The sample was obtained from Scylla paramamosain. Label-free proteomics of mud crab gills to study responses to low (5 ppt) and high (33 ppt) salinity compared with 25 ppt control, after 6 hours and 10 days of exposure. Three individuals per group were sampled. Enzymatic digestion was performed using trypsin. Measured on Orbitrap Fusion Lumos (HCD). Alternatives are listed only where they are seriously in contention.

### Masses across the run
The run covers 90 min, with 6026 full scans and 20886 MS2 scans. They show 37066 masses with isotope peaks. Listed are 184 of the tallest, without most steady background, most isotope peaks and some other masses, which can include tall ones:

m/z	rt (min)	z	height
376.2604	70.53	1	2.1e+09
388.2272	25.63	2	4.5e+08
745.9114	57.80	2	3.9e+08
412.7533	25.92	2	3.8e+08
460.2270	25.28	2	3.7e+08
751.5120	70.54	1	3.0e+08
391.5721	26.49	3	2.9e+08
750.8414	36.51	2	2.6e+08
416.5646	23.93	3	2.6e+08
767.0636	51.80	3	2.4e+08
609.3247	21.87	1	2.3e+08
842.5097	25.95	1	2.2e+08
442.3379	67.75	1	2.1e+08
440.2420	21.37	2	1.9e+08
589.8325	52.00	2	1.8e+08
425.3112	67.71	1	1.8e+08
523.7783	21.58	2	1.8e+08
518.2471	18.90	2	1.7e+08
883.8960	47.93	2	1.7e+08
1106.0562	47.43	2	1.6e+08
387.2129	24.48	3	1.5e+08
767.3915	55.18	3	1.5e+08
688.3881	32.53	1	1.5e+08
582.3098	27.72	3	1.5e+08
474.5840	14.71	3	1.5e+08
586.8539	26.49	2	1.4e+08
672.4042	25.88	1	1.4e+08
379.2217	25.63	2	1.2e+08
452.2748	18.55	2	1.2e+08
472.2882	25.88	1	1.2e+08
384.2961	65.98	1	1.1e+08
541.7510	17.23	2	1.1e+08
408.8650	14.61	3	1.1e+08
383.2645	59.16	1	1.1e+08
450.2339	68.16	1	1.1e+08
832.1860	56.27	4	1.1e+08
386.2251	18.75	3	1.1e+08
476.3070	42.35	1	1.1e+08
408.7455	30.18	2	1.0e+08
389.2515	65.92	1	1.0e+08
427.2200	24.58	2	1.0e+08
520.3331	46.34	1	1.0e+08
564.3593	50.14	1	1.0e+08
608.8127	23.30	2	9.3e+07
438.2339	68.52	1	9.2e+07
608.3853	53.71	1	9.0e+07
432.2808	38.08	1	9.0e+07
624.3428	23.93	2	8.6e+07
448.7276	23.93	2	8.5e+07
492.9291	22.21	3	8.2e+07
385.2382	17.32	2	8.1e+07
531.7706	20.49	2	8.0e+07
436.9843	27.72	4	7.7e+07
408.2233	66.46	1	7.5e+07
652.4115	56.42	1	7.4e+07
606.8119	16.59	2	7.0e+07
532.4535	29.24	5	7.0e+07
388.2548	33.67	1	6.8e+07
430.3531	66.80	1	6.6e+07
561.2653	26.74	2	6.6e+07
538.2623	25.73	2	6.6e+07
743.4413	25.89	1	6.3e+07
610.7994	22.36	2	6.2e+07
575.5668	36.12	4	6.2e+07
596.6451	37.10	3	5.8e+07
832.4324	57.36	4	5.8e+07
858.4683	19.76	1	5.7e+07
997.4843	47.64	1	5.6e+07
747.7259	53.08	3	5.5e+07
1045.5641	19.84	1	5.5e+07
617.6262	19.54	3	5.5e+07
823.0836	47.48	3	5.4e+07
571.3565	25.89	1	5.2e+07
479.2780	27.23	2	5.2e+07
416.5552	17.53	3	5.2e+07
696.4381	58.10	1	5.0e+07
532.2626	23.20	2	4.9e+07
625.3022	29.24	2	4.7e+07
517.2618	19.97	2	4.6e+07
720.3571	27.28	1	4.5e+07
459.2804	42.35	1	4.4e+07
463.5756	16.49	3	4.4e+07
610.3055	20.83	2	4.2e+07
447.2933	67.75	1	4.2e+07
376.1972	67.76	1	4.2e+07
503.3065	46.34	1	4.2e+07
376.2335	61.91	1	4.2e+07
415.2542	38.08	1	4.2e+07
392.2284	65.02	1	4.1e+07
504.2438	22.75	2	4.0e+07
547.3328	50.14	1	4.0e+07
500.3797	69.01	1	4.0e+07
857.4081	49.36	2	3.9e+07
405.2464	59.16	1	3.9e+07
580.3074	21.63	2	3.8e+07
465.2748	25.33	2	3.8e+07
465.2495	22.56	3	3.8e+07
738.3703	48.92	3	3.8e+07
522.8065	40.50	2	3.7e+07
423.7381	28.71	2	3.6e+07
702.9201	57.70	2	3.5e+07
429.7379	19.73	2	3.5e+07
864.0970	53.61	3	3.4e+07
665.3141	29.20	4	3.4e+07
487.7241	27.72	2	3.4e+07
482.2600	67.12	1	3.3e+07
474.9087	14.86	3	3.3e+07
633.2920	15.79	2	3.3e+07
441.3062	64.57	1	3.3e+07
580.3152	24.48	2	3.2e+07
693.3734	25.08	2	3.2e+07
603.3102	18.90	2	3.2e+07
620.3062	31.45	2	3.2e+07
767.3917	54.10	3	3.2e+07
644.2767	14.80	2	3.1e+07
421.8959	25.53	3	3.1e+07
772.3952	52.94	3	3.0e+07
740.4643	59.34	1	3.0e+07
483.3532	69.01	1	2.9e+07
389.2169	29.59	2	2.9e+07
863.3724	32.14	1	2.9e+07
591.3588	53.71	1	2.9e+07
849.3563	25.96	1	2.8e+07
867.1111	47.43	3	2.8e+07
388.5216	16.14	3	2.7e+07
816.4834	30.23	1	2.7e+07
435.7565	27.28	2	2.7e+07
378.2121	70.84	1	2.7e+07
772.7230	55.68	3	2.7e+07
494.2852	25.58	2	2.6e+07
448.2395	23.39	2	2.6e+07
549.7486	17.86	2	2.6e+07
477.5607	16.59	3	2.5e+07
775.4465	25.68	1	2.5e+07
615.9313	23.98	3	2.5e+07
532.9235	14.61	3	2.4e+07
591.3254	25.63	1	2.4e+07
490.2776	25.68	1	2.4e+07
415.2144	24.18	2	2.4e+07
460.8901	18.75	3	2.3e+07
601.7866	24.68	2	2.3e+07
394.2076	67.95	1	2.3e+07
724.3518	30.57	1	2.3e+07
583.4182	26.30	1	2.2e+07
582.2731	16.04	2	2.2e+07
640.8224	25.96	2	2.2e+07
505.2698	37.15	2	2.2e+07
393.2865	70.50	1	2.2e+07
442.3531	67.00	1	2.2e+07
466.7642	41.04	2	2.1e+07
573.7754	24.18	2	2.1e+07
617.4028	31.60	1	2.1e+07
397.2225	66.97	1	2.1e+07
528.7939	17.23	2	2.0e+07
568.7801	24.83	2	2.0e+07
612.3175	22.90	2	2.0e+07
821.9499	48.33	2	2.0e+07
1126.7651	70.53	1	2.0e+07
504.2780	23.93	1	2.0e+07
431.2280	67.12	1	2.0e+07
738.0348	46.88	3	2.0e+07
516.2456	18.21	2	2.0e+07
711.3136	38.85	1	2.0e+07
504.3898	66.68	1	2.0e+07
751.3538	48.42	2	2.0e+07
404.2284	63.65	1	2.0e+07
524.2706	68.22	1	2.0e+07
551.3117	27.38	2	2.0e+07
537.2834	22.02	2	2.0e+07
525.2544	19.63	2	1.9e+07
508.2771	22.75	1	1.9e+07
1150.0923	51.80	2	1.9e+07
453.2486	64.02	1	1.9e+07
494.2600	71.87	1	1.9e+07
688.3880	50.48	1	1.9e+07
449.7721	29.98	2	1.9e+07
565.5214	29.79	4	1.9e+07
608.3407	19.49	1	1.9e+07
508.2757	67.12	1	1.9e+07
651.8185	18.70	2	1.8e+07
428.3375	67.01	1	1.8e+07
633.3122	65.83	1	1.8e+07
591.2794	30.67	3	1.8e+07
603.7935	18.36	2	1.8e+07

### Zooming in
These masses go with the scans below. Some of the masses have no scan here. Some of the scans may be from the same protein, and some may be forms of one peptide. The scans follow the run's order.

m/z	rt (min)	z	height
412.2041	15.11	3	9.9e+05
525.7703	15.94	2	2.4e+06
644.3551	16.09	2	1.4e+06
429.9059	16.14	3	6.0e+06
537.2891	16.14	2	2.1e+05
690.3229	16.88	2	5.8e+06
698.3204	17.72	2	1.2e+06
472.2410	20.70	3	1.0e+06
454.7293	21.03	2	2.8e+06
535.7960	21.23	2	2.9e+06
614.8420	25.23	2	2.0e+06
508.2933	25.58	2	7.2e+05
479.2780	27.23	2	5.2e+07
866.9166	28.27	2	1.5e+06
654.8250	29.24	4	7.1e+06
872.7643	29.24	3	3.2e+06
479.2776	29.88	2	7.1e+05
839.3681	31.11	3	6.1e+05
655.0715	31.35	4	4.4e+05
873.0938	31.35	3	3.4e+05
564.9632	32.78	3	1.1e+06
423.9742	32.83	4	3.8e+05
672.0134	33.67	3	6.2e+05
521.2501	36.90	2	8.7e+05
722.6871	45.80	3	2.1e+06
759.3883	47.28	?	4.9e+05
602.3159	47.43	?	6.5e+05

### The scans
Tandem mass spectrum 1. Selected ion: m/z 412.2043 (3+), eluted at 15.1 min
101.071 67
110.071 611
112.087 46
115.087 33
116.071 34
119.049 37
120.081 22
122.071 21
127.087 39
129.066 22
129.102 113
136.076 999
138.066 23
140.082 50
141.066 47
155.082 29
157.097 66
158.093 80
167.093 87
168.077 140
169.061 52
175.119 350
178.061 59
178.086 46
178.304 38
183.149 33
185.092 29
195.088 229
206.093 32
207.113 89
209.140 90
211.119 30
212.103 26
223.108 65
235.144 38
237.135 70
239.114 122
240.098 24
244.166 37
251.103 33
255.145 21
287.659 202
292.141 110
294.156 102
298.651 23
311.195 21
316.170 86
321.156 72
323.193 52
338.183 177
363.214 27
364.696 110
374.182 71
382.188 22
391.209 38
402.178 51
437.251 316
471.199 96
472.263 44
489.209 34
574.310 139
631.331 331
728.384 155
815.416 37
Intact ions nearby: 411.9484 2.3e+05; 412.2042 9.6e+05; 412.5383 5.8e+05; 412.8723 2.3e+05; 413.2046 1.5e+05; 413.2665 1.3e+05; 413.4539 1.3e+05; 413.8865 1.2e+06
Matches:
- QGAYSPGHVYR [0.99]
Identified fragments: 101.071 = a1, 110.071 = immonium H, 112.087 = immonium R-NH3, 127.087 = internal PG-CO, 129.066 = internal GA, 136.076 = immonium Y, 155.082 = internal PG, 157.097 = internal SP-CO, 158.093 = a2, 167.093 = internal GH-CO, 168.077 = b2-H2O, 169.061 = b2-NH3, 175.119 = y1, 185.092 = internal SP, 195.088 = internal GH, 209.140 = internal HV-CO, 223.108 = internal YS-CO, 237.135 = internal HV, 239.114 = b3-H2O, 240.098 = b3-NH3, 251.103 = internal YS, 287.659 = y4 2+, 292.141 = internal PGH, 294.156 = internal GHV, 316.170 = y5 2+, 321.156 = y2-NH3, 338.183 = y2, 364.696 = y6 2+, 391.209 = internal PGHV, 402.178 = b4-H2O, 437.251 = y3, 489.209 = b5-H2O, 574.310 = y4, 631.331 = y5, 728.384 = y6, 815.416 = y7

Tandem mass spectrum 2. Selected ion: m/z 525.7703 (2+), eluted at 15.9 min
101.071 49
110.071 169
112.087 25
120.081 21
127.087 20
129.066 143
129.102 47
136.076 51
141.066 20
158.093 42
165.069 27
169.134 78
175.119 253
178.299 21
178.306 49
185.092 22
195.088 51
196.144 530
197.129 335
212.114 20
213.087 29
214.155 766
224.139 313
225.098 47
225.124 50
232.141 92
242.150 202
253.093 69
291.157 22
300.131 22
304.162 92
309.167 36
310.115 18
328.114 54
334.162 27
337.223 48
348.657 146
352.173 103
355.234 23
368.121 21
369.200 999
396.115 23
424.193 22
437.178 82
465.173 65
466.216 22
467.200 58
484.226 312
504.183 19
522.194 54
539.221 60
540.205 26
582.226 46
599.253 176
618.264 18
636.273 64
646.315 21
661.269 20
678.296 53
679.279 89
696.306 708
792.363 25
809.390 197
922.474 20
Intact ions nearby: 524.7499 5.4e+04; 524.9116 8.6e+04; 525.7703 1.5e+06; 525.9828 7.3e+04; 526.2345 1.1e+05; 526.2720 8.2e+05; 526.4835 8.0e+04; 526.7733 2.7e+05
Matches:
- QIIPDDHGR [0.99]
Identified fragments: 101.071 = a1, 110.071 = immonium H, 112.087 = immonium R-NH3, 158.093 = y1-NH3, 175.119 = y1, 185.092 = internal PD-CO, 195.088 = internal HG, 213.087 = internal PD, 214.155 = a2, 224.139 = b2-H2O, 225.098 = internal DH-CO, 225.124 = b2-NH3, 232.141 = y2, 242.150 = b2, 253.093 = internal DH, 300.131 = y5 2+, 310.115 = internal DHG, 328.114 = internal PDD, 337.223 = b3-H2O, 348.657 = y6 2+, 352.173 = y3-NH3, 355.234 = b3, 368.121 = internal DDH, 369.200 = y3, 465.173 = internal PDDH, 466.216 = y4-H2O, 467.200 = y4-NH3, 484.226 = y4, 522.194 = internal PDDHG, 582.226 = y5-NH3, 599.253 = y5, 678.296 = y6-H2O, 679.279 = y6-NH3, 696.306 = y6, 792.363 = y7-NH3, 809.390 = y7, 922.474 = y8

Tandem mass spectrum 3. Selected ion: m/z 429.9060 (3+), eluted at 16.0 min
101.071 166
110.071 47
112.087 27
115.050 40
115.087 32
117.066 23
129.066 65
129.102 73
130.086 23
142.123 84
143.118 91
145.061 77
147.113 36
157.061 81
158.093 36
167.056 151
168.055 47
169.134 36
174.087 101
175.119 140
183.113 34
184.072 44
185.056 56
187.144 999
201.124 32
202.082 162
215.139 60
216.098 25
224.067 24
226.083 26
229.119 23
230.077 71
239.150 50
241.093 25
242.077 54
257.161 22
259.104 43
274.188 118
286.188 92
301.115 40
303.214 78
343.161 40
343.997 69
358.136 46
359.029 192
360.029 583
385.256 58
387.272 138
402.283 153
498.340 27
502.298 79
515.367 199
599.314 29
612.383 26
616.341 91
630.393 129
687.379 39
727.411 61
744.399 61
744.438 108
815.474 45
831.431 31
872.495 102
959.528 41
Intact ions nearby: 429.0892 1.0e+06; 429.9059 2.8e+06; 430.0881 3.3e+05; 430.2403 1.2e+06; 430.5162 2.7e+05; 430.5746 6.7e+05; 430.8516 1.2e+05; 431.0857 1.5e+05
Matches:
- TLNSGANDIVRK [0.99]
Identified fragments: 112.087 = immonium R-NH3, 129.102 = y1-H2O, 130.086 = y1-NH3, 147.113 = y1, 187.144 = a2, 215.139 = b2, 216.098 = internal SGA, 241.093 = internal NSG-H2O, 259.104 = internal NSG, 286.188 = y2-NH3, 301.115 = internal AND, 303.214 = y2, 343.161 = internal NDI, 358.136 = internal GAND, 385.256 = y3-NH3, 402.283 = y3, 498.340 = y4-NH3, 515.367 = y4, 612.383 = y5-H2O, 630.393 = y5, 727.411 = y6-NH3, 744.438 = y6, 815.474 = y7, 872.495 = y8, 959.528 = y9

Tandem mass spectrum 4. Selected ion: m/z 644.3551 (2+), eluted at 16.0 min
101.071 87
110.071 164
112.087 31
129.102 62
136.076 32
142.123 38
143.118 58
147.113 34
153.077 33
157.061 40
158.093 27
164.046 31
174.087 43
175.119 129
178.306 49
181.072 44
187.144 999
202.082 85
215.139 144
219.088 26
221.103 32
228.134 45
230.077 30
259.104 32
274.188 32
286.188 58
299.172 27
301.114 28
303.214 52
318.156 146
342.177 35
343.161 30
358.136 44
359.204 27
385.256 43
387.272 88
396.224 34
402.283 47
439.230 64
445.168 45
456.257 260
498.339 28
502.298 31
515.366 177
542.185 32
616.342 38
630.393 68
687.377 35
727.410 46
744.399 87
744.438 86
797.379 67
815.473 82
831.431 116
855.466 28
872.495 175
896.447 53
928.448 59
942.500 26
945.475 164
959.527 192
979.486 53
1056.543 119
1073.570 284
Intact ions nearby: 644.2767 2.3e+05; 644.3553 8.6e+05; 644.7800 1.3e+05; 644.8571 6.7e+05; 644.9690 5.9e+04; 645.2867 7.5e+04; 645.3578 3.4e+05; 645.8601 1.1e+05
Same neutral mass as scan 3, in a different charge state and at about the same time. The peaks in common include scan 3's y2, y3, y4, y5, y6, y7, y8 and y9.
Matches:
- TLNSGANDIVRK [0.99]
Identified fragments: 112.087 = immonium R-NH3, 129.102 = y1-H2O, 147.113 = y1, 174.087 = internal NS-CO, 187.144 = a2, 202.082 = internal NS, 215.139 = b2, 228.134 = internal LN, 230.077 = internal ND, 259.104 = internal NSG, 286.188 = y2-NH3, 301.114 = internal AND, 303.214 = y2, 343.161 = internal NDI, 358.136 = internal GAND, 385.256 = y3-NH3, 402.283 = y3, 498.339 = y4-NH3, 515.366 = y4, 630.393 = y5, 727.410 = y6-NH3, 744.438 = y6, 815.473 = y7, 855.466 = y8-NH3, 872.495 = y8, 942.500 = y9-NH3, 959.527 = y9, 1056.543 = y10-NH3, 1073.570 = y10

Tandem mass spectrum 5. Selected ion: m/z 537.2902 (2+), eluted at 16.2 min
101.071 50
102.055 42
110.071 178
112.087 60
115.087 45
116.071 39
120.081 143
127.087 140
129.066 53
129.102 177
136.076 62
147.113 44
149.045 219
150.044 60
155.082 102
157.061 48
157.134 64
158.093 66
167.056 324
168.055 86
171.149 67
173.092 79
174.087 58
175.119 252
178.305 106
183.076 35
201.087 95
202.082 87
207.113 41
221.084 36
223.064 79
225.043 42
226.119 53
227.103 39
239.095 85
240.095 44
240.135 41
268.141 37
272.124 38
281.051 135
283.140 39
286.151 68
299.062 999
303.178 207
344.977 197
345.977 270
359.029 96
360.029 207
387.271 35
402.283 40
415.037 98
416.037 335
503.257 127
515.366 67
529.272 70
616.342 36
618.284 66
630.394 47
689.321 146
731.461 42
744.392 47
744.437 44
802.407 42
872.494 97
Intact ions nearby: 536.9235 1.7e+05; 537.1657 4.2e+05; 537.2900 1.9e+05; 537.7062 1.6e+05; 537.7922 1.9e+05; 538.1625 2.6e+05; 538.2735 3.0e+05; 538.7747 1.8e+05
Against scan 4, this peptide measures about 214.13 Da lighter. The peaks in common include scan 4's y1, y3, y4, y5, y6 and y8.
Matches:
- NSGANDIVRK [0.90]
Identified fragments: 112.087 = immonium R-NH3, 129.102 = y1-H2O, 147.113 = y1, 174.087 = a2, 202.082 = b2, 402.283 = y3, 515.366 = y4, 630.394 = y5, 744.437 = y6, 872.494 = y8

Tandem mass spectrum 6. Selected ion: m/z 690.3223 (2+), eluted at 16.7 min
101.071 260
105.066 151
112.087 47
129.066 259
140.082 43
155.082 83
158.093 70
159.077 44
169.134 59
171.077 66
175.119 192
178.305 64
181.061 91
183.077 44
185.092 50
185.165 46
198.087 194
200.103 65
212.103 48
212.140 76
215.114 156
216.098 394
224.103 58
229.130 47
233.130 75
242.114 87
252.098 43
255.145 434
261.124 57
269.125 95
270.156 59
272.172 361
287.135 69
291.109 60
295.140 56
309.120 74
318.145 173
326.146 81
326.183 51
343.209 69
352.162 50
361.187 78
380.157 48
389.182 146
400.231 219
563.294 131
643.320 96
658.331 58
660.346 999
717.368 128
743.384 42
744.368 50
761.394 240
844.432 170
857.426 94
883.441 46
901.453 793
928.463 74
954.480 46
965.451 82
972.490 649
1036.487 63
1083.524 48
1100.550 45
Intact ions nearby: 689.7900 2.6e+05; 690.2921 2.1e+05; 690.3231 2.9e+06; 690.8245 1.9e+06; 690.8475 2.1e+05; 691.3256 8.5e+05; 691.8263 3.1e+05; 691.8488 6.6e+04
Matches:
- GASQAGM[Oxidation]TPYGAPR [0.99]
Identified fragments: 101.071 = a2, 112.087 = immonium R-NH3, 129.066 = b2, 158.093 = y1-NH3, 159.077 = internal AS, 175.119 = y1, 198.087 = b3-H2O, 200.103 = internal QA, 216.098 = b3, 233.130 = internal PY-CO, 255.145 = y2-NH3, 261.124 = internal PY, 269.125 = internal ASQ-H2O, 272.172 = y2, 287.135 = internal ASQ, 318.145 = internal PYG, 326.146 = b4-H2O, 326.183 = y3-NH3, 343.209 = y3, 389.182 = internal PYGA, 400.231 = y4, 563.294 = y5, 643.320 = y6-NH3, 660.346 = y6, 743.384 = y7-H2O, 744.368 = y7-NH3, 761.394 = y7, 844.432 = y8-CH4SO, 901.453 = y9-CH4SO, 965.451 = y9, 972.490 = y10-CH4SO, 1036.487 = y10, 1100.550 = y11-CH4SO

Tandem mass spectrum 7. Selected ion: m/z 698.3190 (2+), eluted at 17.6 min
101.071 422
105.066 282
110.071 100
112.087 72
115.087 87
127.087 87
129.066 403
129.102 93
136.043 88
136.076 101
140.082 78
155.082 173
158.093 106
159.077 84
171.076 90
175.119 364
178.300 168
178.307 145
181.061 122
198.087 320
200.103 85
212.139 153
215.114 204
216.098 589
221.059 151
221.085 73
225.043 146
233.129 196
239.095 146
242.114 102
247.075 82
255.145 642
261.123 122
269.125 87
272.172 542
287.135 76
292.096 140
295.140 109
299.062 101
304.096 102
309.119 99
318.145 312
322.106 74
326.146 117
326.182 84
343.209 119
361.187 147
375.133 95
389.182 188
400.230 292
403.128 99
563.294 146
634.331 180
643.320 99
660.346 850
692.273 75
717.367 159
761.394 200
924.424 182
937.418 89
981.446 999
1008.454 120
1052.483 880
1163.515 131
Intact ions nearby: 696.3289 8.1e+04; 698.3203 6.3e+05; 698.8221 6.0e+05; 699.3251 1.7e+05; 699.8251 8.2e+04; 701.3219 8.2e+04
Relative to scan 6, this peptide measures about 15.99 Da heavier. Recurring here: that scan's b3, y1, y2, y3, y4, y5, y6 and y7. Moved by the same mass: scan 6's y9 to 981.446, y10 to 1052.483.
Matches:
- GASQAGM[Dioxidation]TPYGAPR [0.90]
Identified fragments: 101.071 = a2, 112.087 = immonium R-NH3, 129.066 = b2, 136.076 = immonium Y, 158.093 = y1-NH3, 159.077 = internal AS, 175.119 = y1, 198.087 = b3-H2O, 200.103 = internal QA, 216.098 = b3, 221.059 = internal GM[Dioxidation], 233.129 = internal PY-CO, 255.145 = y2-NH3, 261.123 = internal PY, 269.125 = internal ASQ-H2O, 272.172 = y2, 287.135 = internal ASQ, 292.096 = internal AGM[Dioxidation], 304.096 = internal GM[Dioxidation]T-H2O, 318.145 = internal PYG, 322.106 = internal GM[Dioxidation]T, 326.146 = b4-H2O, 326.182 = y3-NH3, 343.209 = y3, 389.182 = internal PYGA, 400.230 = y4, 563.294 = y5, 643.320 = y6-NH3, 660.346 = y6, 761.394 = y7, 924.424 = y8, 981.446 = y9, 1052.483 = y10, 1163.515 = y11-NH3

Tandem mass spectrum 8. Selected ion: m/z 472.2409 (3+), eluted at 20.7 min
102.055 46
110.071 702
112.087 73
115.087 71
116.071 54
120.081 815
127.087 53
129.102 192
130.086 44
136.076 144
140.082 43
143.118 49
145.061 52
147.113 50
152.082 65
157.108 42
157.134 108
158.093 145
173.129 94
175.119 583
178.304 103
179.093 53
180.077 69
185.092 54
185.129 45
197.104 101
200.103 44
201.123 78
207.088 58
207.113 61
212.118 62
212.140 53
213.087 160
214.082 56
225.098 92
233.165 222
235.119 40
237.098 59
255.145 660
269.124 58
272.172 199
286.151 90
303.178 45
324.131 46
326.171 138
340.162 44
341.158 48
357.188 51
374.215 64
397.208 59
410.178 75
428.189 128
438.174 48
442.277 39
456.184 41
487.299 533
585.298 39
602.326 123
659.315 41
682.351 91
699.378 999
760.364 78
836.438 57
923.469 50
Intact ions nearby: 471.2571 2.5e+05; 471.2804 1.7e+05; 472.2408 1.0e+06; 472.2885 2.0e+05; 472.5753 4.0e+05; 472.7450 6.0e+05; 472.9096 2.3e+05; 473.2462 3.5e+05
Matches:
- IFSGSSHPDLAQR [0.99]
Identified fragments: 110.071 = immonium H, 112.087 = immonium R-NH3, 120.081 = immonium F, 145.061 = internal SG, 157.108 = y1-H2O, 157.134 = internal LA-CO, 158.093 = y1-NH3, 175.119 = y1, 185.092 = internal PD-CO, 185.129 = internal LA, 197.104 = internal SH-CO, 200.103 = internal AQ, 207.088 = internal SH-H2O, 213.087 = internal PD, 225.098 = internal SH, 233.165 = a2, 235.119 = internal HP, 286.151 = y2-NH3, 303.178 = y2, 326.171 = internal PDL, 357.188 = y3-NH3, 374.215 = y3, 397.208 = internal PDLA, 487.299 = y4, 585.298 = y5-NH3, 602.326 = y5, 682.351 = y6-NH3, 699.378 = y6, 836.438 = y7, 923.469 = y8

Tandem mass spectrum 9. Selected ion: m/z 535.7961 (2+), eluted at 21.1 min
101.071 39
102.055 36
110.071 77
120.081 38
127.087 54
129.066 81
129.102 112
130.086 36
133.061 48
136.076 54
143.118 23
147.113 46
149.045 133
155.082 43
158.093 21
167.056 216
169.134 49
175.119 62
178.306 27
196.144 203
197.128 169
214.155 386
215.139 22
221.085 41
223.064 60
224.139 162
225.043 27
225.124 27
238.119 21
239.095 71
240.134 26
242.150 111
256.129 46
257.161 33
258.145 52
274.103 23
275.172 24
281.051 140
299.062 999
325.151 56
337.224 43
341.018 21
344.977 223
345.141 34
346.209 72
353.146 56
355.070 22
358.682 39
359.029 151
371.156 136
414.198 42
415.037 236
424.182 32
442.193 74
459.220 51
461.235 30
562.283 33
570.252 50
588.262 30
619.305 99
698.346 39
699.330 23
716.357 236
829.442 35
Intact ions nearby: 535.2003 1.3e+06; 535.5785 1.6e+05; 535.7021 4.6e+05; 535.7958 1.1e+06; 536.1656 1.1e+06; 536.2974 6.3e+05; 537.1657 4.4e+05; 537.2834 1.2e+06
Matches:
- QIIPGTDAQK [0.99]
Identified fragments: 101.071 = a1, 129.102 = y1-H2O, 130.086 = y1-NH3, 147.113 = y1, 214.155 = a2, 224.139 = b2-H2O, 225.124 = b2-NH3, 238.119 = internal PGT-H2O, 242.150 = b2, 256.129 = internal PGT, 257.161 = y2-H2O, 258.145 = y2-NH3, 274.103 = internal GTD, 275.172 = y2, 337.224 = b3-H2O, 345.141 = internal GTDA, 346.209 = y3, 358.682 = y7 2+, 371.156 = internal PGTD, 442.193 = internal PGTDA, 461.235 = y4, 562.283 = y5, 570.252 = internal PGTDAQ, 619.305 = y6, 698.346 = y7-H2O, 699.330 = y7-NH3, 716.357 = y7, 829.442 = y8

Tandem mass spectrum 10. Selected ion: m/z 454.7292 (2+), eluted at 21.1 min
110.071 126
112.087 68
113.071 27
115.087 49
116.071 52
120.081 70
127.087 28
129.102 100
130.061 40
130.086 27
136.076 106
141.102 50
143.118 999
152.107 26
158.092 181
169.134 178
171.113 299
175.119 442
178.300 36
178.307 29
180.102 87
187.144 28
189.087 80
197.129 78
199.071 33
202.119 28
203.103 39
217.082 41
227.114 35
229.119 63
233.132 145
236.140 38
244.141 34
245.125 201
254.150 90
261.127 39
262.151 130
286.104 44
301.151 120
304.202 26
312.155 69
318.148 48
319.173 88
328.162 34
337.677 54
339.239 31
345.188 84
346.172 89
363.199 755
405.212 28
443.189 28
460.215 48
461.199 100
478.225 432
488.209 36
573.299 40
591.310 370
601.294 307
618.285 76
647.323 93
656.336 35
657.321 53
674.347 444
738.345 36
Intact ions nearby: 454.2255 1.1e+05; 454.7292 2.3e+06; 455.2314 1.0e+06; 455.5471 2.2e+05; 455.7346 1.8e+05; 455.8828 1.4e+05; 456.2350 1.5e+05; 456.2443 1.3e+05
Matches:
- GLM[Oxidation]IDTSR [0.95]
Identified fragments: 112.087 = immonium R-NH3, 143.118 = a2, 158.092 = y1-NH3, 171.113 = b2, 175.119 = y1, 189.087 = internal TS, 199.071 = internal DT-H2O, 217.082 = internal DT, 229.119 = internal ID, 233.132 = internal LM[Oxidation]-CO, 244.141 = y2-H2O, 245.125 = y2-NH3, 254.150 = b3-CH4SO, 261.127 = internal LM[Oxidation], 262.151 = y2, 318.148 = b3, 345.188 = y3-H2O, 346.172 = y3-NH3, 363.199 = y3, 460.215 = y4-H2O, 461.199 = y4-NH3, 478.225 = y4, 573.299 = y5-H2O, 591.310 = y5, 674.347 = y6-CH4SO, 738.345 = y6

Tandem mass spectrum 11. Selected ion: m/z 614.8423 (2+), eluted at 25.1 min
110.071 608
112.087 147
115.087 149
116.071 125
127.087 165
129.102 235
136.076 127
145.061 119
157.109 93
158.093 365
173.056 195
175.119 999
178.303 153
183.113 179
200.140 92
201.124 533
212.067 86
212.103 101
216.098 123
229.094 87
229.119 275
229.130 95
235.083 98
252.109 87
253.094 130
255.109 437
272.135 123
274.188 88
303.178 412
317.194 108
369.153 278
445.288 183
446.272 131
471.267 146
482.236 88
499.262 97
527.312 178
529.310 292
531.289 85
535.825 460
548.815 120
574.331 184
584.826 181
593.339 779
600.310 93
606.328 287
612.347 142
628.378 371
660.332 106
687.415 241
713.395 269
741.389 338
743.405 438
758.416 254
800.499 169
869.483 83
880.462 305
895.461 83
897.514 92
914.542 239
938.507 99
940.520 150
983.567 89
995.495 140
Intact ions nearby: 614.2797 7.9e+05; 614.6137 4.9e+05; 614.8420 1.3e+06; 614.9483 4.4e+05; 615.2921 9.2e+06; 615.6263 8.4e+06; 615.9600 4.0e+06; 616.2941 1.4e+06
Matches: unidentified

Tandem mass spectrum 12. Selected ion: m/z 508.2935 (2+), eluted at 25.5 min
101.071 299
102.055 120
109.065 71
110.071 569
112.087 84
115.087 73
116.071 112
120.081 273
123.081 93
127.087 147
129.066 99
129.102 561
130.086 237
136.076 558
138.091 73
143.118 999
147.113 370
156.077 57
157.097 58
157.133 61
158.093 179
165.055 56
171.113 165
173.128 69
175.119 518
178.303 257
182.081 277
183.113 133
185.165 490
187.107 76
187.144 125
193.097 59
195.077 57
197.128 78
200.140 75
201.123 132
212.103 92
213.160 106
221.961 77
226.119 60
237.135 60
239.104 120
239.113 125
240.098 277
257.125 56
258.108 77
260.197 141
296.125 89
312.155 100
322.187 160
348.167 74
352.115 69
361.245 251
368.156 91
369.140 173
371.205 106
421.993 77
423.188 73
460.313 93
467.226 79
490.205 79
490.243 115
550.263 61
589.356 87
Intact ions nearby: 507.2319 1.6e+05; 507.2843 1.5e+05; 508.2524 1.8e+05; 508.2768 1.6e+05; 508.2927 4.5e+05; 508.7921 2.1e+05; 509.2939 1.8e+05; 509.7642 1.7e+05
Matches:
- GIQQEVTLK [0.99]
Identified fragments: 101.071 = immonium Q, 102.055 = immonium E, 129.102 = y1-H2O, 130.086 = y1-NH3, 143.118 = a2, 147.113 = y1, 171.113 = b2, 260.197 = y2, 361.245 = y3, 460.313 = y4, 589.356 = y5

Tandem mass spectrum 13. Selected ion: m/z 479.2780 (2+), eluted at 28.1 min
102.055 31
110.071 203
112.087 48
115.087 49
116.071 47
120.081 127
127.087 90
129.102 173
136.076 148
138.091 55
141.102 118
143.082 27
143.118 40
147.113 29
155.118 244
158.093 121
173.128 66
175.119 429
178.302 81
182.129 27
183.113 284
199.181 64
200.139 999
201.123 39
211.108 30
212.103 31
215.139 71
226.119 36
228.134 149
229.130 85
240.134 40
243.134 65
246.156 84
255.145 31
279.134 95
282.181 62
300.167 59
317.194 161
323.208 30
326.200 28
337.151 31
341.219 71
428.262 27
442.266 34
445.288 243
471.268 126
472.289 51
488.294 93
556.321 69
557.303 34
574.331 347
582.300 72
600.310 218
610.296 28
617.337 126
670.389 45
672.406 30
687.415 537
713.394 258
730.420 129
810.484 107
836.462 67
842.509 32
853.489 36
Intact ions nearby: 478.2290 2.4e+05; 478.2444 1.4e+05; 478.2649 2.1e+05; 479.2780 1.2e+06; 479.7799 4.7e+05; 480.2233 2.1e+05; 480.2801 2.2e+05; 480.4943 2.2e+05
Matches:
- NLLEK[Carbamyl]AAR [0.55]
- [Carbamyl]-NLLEKAAR [0.15]
The fragments leave the site open.
Identified fragments for the leading candidate: 102.055 = immonium E, 112.087 = immonium R-NH3, 115.087 = internal AA-CO, 143.082 = internal AA, 158.093 = y1-NH3, 175.119 = y1, 200.139 = a2, 211.108 = b2-NH3, 215.139 = internal LE-CO, 228.134 = b2, 229.130 = y2-NH3, 243.134 = internal LE, 246.156 = y2, 300.167 = y3-NH3, 317.194 = y3, 323.208 = b3-H2O, 341.219 = b3, 471.268 = y4-NH3, 488.294 = y4, 600.310 = y5-NH3, 617.337 = y5, 713.394 = y6-NH3, 730.420 = y6

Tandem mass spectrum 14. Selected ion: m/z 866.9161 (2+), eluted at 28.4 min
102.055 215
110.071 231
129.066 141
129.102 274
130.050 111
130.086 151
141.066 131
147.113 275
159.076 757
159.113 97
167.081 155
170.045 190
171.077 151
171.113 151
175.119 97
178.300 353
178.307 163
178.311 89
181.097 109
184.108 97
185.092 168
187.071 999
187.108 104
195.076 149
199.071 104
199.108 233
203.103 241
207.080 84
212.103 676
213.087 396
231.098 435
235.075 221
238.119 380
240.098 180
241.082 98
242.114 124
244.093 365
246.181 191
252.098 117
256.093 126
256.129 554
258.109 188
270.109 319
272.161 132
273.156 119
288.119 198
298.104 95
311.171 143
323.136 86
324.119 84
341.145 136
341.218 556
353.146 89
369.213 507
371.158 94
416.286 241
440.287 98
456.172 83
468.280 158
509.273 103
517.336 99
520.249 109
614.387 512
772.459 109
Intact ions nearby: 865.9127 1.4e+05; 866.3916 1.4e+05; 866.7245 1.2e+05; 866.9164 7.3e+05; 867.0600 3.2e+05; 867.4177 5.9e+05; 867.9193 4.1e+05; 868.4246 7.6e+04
Matches:
- DAGETEEQTGTPTGLVK [0.99]
Identified fragments: 102.055 = immonium E, 129.102 = y1-H2O, 130.086 = y1-NH3, 147.113 = y1, 159.076 = a2, 187.071 = b2, 238.119 = internal GTP-H2O, 240.098 = internal AGE-H2O, 244.093 = b3, 246.181 = y2, 256.129 = internal GTP, 258.109 = internal AGE, 270.109 = internal GET-H2O, 272.161 = internal TGL, 288.119 = internal GET, 369.213 = internal PTGL, 416.286 = y4, 456.172 = b5-H2O, 468.280 = internal PTGLV, 517.336 = y5, 614.387 = y6, 772.459 = y8

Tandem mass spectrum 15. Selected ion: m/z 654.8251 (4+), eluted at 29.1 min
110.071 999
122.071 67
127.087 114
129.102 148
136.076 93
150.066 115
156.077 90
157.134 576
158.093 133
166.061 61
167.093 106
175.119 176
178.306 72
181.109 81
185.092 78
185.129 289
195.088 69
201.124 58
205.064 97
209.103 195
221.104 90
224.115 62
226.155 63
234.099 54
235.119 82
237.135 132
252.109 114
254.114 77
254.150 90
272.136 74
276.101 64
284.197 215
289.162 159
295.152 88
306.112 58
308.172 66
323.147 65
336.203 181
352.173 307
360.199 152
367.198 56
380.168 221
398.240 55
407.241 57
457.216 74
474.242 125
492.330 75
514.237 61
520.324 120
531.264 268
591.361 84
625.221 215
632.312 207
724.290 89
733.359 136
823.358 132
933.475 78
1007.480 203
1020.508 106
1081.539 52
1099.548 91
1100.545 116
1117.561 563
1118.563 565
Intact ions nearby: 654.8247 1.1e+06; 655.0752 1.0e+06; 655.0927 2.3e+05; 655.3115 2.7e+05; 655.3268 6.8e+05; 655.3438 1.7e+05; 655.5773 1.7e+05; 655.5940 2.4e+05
Matches:
- AIVVHAGEDDLGAGGHPSSLTTGNAGGR [0.99]
Identified fragments: 110.071 = immonium H, 157.134 = a2, 158.093 = y1-NH3, 167.093 = internal GH-CO, 175.119 = y1, 181.109 = internal HA-CO, 185.092 = internal PS, 185.129 = b2, 195.088 = internal GH, 201.124 = internal SL, 209.103 = internal HA, 235.119 = internal HP, 237.135 = internal VH, 252.109 = internal GGH, 272.136 = y3-NH3, 284.197 = b3, 289.162 = y3, 308.172 = internal VHA, 323.147 = internal AGGH, 336.203 = internal VVH, 360.199 = y4, 407.241 = internal VVHA, 457.216 = y5-NH3, 474.242 = y5, 492.330 = a5, 514.237 = y6-NH3, 520.324 = b5, 531.264 = y6, 591.361 = b6, 632.312 = y7, 733.359 = y8, 933.475 = y10, 1007.480 = b10, 1020.508 = y11, 1099.548 = y12-H2O, 1100.545 = y12-H2O isotope, 1117.561 = y12, 1118.563 = y12 isotope

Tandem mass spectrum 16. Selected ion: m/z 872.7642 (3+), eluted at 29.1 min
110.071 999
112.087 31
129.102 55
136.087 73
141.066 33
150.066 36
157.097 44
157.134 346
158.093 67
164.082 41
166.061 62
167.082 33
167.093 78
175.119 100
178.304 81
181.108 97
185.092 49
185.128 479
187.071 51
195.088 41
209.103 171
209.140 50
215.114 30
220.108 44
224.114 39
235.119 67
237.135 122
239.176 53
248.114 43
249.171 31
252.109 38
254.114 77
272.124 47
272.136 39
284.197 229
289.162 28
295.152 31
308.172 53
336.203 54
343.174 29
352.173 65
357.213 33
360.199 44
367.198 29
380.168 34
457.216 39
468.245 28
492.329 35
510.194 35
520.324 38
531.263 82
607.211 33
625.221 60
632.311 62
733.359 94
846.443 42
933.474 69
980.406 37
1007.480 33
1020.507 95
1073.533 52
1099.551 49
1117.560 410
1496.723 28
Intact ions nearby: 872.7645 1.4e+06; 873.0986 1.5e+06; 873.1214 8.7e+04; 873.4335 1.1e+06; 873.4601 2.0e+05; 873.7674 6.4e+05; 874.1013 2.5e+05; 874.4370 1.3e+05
The same neutral mass as scan 15, in a different charge state and at about the same time. The peaks in common include that scan's y3, y4, y6, y7, y8, y10, y11 and y12.
Matches:
- AIVVHAGEDDLGAGGHPSSLTTGNAGGR [0.99]
Identified fragments: 110.071 = immonium H, 112.087 = immonium R-NH3, 157.097 = internal PS-CO, 157.134 = a2, 158.093 = y1-NH3, 167.082 = internal PS-H2O, 167.093 = internal GH-CO, 175.119 = y1, 181.108 = internal HA-CO, 185.092 = internal PS, 185.128 = b2, 187.071 = internal GE, 195.088 = internal GH, 209.103 = internal HA, 209.140 = internal VH-CO, 215.114 = y2-NH3, 235.119 = internal HP, 237.135 = internal VH, 252.109 = internal GGH, 254.114 = internal PSS-H2O, 272.124 = internal PSS, 272.136 = y3-NH3, 284.197 = b3, 289.162 = y3, 308.172 = internal VHA, 336.203 = internal VVH, 343.174 = y4-NH3, 360.199 = y4, 457.216 = y5-NH3, 492.329 = a5, 520.324 = b5, 531.263 = y6, 632.311 = y7, 733.359 = y8, 846.443 = y9, 933.474 = y10, 1007.480 = b10, 1020.507 = y11, 1099.551 = y12-H2O, 1117.560 = y12, 1496.723 = y17

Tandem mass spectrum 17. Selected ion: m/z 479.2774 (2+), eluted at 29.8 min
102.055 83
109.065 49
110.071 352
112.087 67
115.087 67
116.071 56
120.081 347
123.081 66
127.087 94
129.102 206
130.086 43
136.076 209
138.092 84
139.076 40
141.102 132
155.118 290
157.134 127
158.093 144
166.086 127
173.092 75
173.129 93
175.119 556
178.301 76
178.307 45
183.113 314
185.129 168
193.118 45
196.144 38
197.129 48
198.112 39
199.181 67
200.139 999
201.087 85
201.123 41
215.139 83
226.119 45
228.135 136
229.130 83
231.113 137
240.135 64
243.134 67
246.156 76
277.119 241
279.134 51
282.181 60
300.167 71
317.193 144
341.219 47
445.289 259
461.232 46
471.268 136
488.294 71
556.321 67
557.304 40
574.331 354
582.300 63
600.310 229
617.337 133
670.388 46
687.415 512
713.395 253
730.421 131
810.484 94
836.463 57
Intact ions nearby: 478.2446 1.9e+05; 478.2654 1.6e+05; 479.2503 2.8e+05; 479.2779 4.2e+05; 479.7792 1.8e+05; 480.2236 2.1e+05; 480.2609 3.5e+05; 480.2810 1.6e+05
Matches:
- NLLEK[Carbamyl]AAR [0.40]
- [Carbamyl]-NLLEKAAR [0.40]
The fragments leave the site open.
Identified fragments for the leading candidate: 102.055 = immonium E, 112.087 = immonium R-NH3, 158.093 = y1-NH3, 175.119 = y1, 200.139 = a2, 228.135 = b2, 229.130 = y2-NH3, 246.156 = y2, 300.167 = y3-NH3, 317.193 = y3, 341.219 = b3, 471.268 = y4-NH3, 488.294 = y4, 600.310 = y5-NH3, 617.337 = y5, 713.395 = y6-NH3, 730.421 = y6

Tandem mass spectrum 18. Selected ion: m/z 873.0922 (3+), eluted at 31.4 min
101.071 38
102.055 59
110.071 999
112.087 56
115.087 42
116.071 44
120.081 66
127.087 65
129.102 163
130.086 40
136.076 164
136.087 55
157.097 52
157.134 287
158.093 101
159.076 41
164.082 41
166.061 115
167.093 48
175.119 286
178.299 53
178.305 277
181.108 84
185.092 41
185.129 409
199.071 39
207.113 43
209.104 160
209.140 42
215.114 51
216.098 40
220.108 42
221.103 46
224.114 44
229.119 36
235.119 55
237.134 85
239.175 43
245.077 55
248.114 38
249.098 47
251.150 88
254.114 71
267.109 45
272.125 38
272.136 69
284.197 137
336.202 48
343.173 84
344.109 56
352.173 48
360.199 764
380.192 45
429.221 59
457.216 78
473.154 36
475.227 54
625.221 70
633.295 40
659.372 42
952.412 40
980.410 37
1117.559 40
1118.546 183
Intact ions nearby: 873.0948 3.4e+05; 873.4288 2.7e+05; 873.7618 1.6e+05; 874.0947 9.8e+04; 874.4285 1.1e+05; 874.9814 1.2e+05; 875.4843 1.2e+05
Compared with scan 15, this peptide measures about 0.98 Da heavier. Recurring here: scan 15's b2, b3, y1 and y4. Shifted by that mass: scan 15's y5 to 475.227, y7 to 633.295, y12 to 1118.546.
Matches:
- AIVVHAGEDDLGAGGHPSSLTTGN[Deamidated]AGGR [0.85]
Identified fragments: 102.055 = immonium E, 110.071 = immonium H, 112.087 = immonium R-NH3, 157.097 = internal PS-CO, 157.134 = a2, 158.093 = y1-NH3, 159.076 = internal TG, 175.119 = y1, 181.108 = internal HA-CO, 185.092 = internal PS, 185.129 = b2, 209.104 = internal HA, 209.140 = internal VH-CO, 215.114 = y2-NH3, 229.119 = internal DL, 235.119 = internal HP, 237.134 = internal VH, 245.077 = internal ED, 254.114 = internal PSS-H2O, 272.125 = internal PSS, 272.136 = y3-NH3, 284.197 = b3, 336.202 = internal VVH, 343.173 = y4-NH3, 360.199 = y4, 475.227 = y5, 633.295 = y7, 1118.546 = y12

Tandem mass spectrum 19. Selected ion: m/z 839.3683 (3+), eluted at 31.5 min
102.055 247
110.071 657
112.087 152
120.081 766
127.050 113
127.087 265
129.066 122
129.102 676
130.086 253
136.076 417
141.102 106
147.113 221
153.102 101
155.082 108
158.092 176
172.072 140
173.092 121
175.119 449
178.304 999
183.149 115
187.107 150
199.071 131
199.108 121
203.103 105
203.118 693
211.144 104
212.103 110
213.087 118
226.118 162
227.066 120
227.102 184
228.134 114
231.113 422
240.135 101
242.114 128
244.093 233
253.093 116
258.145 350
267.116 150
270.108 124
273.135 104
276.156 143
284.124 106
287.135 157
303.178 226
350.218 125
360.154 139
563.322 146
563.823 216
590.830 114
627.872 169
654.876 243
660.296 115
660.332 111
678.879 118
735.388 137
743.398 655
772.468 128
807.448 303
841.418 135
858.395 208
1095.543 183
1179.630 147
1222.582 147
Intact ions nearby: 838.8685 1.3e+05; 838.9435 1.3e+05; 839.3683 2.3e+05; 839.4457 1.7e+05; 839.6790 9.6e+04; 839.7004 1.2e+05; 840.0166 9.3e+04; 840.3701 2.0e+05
Matches: none found

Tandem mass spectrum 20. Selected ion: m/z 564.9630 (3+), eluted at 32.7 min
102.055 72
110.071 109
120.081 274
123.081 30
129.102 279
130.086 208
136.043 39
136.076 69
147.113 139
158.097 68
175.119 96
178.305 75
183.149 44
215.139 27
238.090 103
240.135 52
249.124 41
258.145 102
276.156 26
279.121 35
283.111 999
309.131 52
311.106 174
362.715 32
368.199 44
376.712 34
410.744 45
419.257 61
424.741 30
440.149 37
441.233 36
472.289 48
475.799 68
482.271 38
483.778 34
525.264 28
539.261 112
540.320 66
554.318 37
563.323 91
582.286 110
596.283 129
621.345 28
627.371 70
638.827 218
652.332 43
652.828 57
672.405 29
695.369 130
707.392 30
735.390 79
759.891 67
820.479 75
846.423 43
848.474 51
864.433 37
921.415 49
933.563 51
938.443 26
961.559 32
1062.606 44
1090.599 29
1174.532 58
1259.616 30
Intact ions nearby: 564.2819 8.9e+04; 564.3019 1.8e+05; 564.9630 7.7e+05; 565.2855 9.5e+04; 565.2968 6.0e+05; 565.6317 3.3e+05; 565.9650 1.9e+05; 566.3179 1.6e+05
Matches:
- M[Dioxidation]FEPLRDRNLLEK [0.90]
Identified fragments: 102.055 = immonium E, 120.081 = immonium F, 129.102 = y1-H2O, 130.086 = y1-NH3, 136.043 = a1, 147.113 = y1, 258.145 = y2-H2O, 276.156 = y2, 283.111 = a2, 311.106 = b2, 440.149 = b3, 482.271 = internal PLRD, 539.261 = b8 2+, 596.283 = b9 2+, 627.371 = y10 2+, 652.828 = b10 2+, 921.415 = b7, 1174.532 = b9-NH3

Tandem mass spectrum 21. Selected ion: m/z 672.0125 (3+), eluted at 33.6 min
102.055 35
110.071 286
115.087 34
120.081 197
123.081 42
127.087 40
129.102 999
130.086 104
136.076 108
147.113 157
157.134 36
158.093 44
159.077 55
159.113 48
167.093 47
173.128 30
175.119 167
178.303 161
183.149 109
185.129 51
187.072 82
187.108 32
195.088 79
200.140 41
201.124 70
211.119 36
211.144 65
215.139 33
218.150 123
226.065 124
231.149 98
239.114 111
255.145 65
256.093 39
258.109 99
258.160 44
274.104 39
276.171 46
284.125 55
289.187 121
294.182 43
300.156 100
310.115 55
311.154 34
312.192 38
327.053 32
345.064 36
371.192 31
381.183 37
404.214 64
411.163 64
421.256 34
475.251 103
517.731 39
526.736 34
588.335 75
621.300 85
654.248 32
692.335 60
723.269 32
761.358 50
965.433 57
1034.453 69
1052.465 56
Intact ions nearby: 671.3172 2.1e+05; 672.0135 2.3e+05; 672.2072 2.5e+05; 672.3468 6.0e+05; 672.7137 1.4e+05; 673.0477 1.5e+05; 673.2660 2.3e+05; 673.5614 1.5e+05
Matches:
- KFPITHGDASADSVLADAAK [0.90]
Identified fragments: 110.071 = immonium H, 120.081 = immonium F, 129.102 = y1-H2O, 130.086 = y1-NH3, 147.113 = y1, 200.140 = y2-H2O, 201.124 = y2-NH3, 218.150 = y2, 256.093 = internal DAS-H2O, 258.109 = internal ADA, 258.160 = b2-H2O, 274.104 = internal DAS, 276.171 = b2, 289.187 = y3, 294.182 = b5 2+, 300.156 = internal LAD, 310.115 = internal HGD, 312.192 = internal PIT, 371.192 = internal LADA, 404.214 = y4, 411.163 = internal THGD, 475.251 = y5, 588.335 = y6, 621.300 = internal PITHGD

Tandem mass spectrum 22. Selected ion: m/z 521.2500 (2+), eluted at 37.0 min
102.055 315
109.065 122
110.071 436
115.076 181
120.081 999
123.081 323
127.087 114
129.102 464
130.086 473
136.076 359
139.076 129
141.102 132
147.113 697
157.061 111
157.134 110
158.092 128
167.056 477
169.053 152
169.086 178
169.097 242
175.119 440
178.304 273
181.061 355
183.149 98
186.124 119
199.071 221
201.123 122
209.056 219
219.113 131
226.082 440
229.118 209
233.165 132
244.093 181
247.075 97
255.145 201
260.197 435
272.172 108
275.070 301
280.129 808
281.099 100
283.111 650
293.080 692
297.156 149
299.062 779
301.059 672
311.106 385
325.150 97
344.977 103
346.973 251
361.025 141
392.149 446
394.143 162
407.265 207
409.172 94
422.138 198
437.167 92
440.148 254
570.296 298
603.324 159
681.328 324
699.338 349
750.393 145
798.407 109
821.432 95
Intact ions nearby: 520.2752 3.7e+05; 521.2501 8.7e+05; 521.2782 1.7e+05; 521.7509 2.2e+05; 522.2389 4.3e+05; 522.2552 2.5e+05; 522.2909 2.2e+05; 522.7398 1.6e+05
Matches:
- ENVEM[Dioxidation]FLK [0.90]
Identified fragments: 102.055 = a1, 120.081 = immonium F, 129.102 = y1-H2O, 130.086 = y1-NH3, 147.113 = y1, 226.082 = b2-H2O, 244.093 = b2, 260.197 = y2, 325.150 = b3-H2O, 392.149 = internal VEM[Dioxidation], 407.265 = y3, 422.138 = internal EM[Dioxidation]F-H2O, 440.148 = internal EM[Dioxidation]F, 570.296 = y4, 681.328 = y5-H2O, 699.338 = y5, 798.407 = y6

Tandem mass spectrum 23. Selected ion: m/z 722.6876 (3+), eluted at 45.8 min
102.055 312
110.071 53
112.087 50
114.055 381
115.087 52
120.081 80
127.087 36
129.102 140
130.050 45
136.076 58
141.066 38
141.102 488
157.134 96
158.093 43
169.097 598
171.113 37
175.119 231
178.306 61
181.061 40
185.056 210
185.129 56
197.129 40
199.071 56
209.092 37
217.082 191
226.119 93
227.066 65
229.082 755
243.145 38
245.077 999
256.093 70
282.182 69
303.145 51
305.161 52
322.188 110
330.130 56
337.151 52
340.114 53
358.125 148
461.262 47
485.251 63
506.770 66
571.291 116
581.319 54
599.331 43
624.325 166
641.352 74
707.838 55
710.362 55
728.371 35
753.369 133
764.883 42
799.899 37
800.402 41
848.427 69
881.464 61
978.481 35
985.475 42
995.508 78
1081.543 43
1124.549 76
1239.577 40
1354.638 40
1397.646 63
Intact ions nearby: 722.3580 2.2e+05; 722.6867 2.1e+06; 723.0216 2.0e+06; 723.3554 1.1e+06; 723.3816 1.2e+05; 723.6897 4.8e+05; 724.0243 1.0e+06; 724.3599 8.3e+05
Matches:
- [Acetyl]-ADEIPALGTDENKEYRFR [0.99]
Identified fragments: 102.055 = immonium E, 112.087 = immonium R-NH3, 114.055 = b1, 120.081 = immonium F, 136.076 = immonium Y, 141.102 = internal PA-CO, 157.134 = internal AL-CO, 158.093 = y1-NH3, 169.097 = internal PA, 171.113 = internal LG, 175.119 = y1, 185.129 = internal AL, 199.071 = internal TD-H2O, 217.082 = internal TD, 227.066 = internal DE-H2O, 229.082 = b2, 243.145 = internal NK, 245.077 = internal DE, 282.182 = internal IPA, 305.161 = y2-NH3, 322.188 = y2, 330.130 = a3, 340.114 = b3-H2O, 358.125 = b3, 461.262 = y3-NH3, 506.770 = y7 2+, 571.291 = y8 2+, 624.325 = y4-NH3, 641.352 = y4, 707.838 = y11 2+, 753.369 = y5-NH3, 799.899 = y13 2+, 800.402 = y13 2+ isotope, 848.427 = y14 2+, 881.464 = y6-NH3, 995.508 = y7-NH3, 1124.549 = y8-NH3, 1239.577 = y9-NH3, 1397.646 = y11-NH3

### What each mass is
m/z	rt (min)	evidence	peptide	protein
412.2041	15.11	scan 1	QGAYSPGHVYR	beta-N-acetylhexosaminidase (A0AAW0SHX7)
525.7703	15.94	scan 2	QIIPDDHGR	Transgelin (A0AAW0USA0)
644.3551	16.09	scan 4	TLNSGANDIVRK	Cryptocyanin (A0AAW0UFM7)
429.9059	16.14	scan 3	TLNSGANDIVRK	Cryptocyanin (A0AAW0UFM7)
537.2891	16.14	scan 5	NSGANDIVRK	Cryptocyanin (A0AAW0UFM7)
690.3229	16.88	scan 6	GASQAGM[Oxidation]TPYGAPR	Transgelin (A0AAW0USA0)
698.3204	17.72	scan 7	GASQAGM[Dioxidation]TPYGAPR	Transgelin (A0AAW0USA0)
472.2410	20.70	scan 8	IFSGSSHPDLAQR	ribose-phosphate diphosphokinase (A0AAW0UVH4)
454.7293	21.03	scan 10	GLM[Oxidation]IDTSR	beta-N-acetylhexosaminidase (A0AAW0SHX7)
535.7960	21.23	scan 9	QIIPGTDAQK	Transgelin (A0AAW0USA0)
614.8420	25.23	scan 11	unassigned	-
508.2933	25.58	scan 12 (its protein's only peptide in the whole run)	GIQQEVTLK	GOLD domain-containing protein (A0AAW0UNZ9) (rests on one peptide)
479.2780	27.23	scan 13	NLLEK[Carbamyl]AAR (uncertain)	Cryptocyanin (A0AAW0UFM7), if the peptide is right
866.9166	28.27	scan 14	DAGETEEQTGTPTGLVK	RRM domain-containing protein (A0AAW0TKU6)
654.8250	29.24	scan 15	AIVVHAGEDDLGAGGHPSSLTTGNAGGR	superoxide dismutase (A0AAW0TTE9)
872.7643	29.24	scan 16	AIVVHAGEDDLGAGGHPSSLTTGNAGGR	superoxide dismutase (A0AAW0TTE9)
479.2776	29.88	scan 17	NLLEK[Carbamyl]AAR (site uncertain)	Cryptocyanin (A0AAW0UFM7)
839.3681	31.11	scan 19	unassigned	-
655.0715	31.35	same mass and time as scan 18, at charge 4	AIVVHAGEDDLGAGGHPSSLTTGN[Deamidated]AGGR	superoxide dismutase (A0AAW0TTE9)
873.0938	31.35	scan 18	AIVVHAGEDDLGAGGHPSSLTTGN[Deamidated]AGGR	superoxide dismutase (A0AAW0TTE9)
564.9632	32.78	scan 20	M[Dioxidation]FEPLRDRNLLEK	Cryptocyanin (A0AAW0UFM7)
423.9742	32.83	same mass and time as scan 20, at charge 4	M[Dioxidation]FEPLRDRNLLEK	Cryptocyanin (A0AAW0UFM7)
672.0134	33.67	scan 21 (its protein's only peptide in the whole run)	KFPITHGDASADSVLADAAK	Ubiquitin carboxyl-terminal hydrolase (A0AAW0U8B2) (rests on one peptide)
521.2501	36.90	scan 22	ENVEM[Dioxidation]FLK	Transgelin (A0AAW0USA0)
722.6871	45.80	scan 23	[Acetyl]-ADEIPALGTDENKEYRFR	Farnesoic acid O-methyl transferase domain-containing protein (A0AAW0U204)
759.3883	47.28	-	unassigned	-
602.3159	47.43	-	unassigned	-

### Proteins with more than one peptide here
- Scans 1 and 10: 2 peptides of beta-N-acetylhexosaminidase (O3P69_016133, A0AAW0SHX7). These scans cover residues 173-180 and 226-236 of its 533 residues.
- Scans 2, 6, 7, 9 and 22: 4 peptides of Transgelin (O3P69_001276, A0AAW0USA0). These scans cover residues 221-228, 323-332 and 351-373 of its 373 residues.
- Scans 3, 4, 5, 17 and 20: 4 peptides of Cryptocyanin (O3P69_003807, A0AAW0UFM7). These scans cover residues 61-76 and 553-564 of its 694 residues. Scan 13 may belong here too.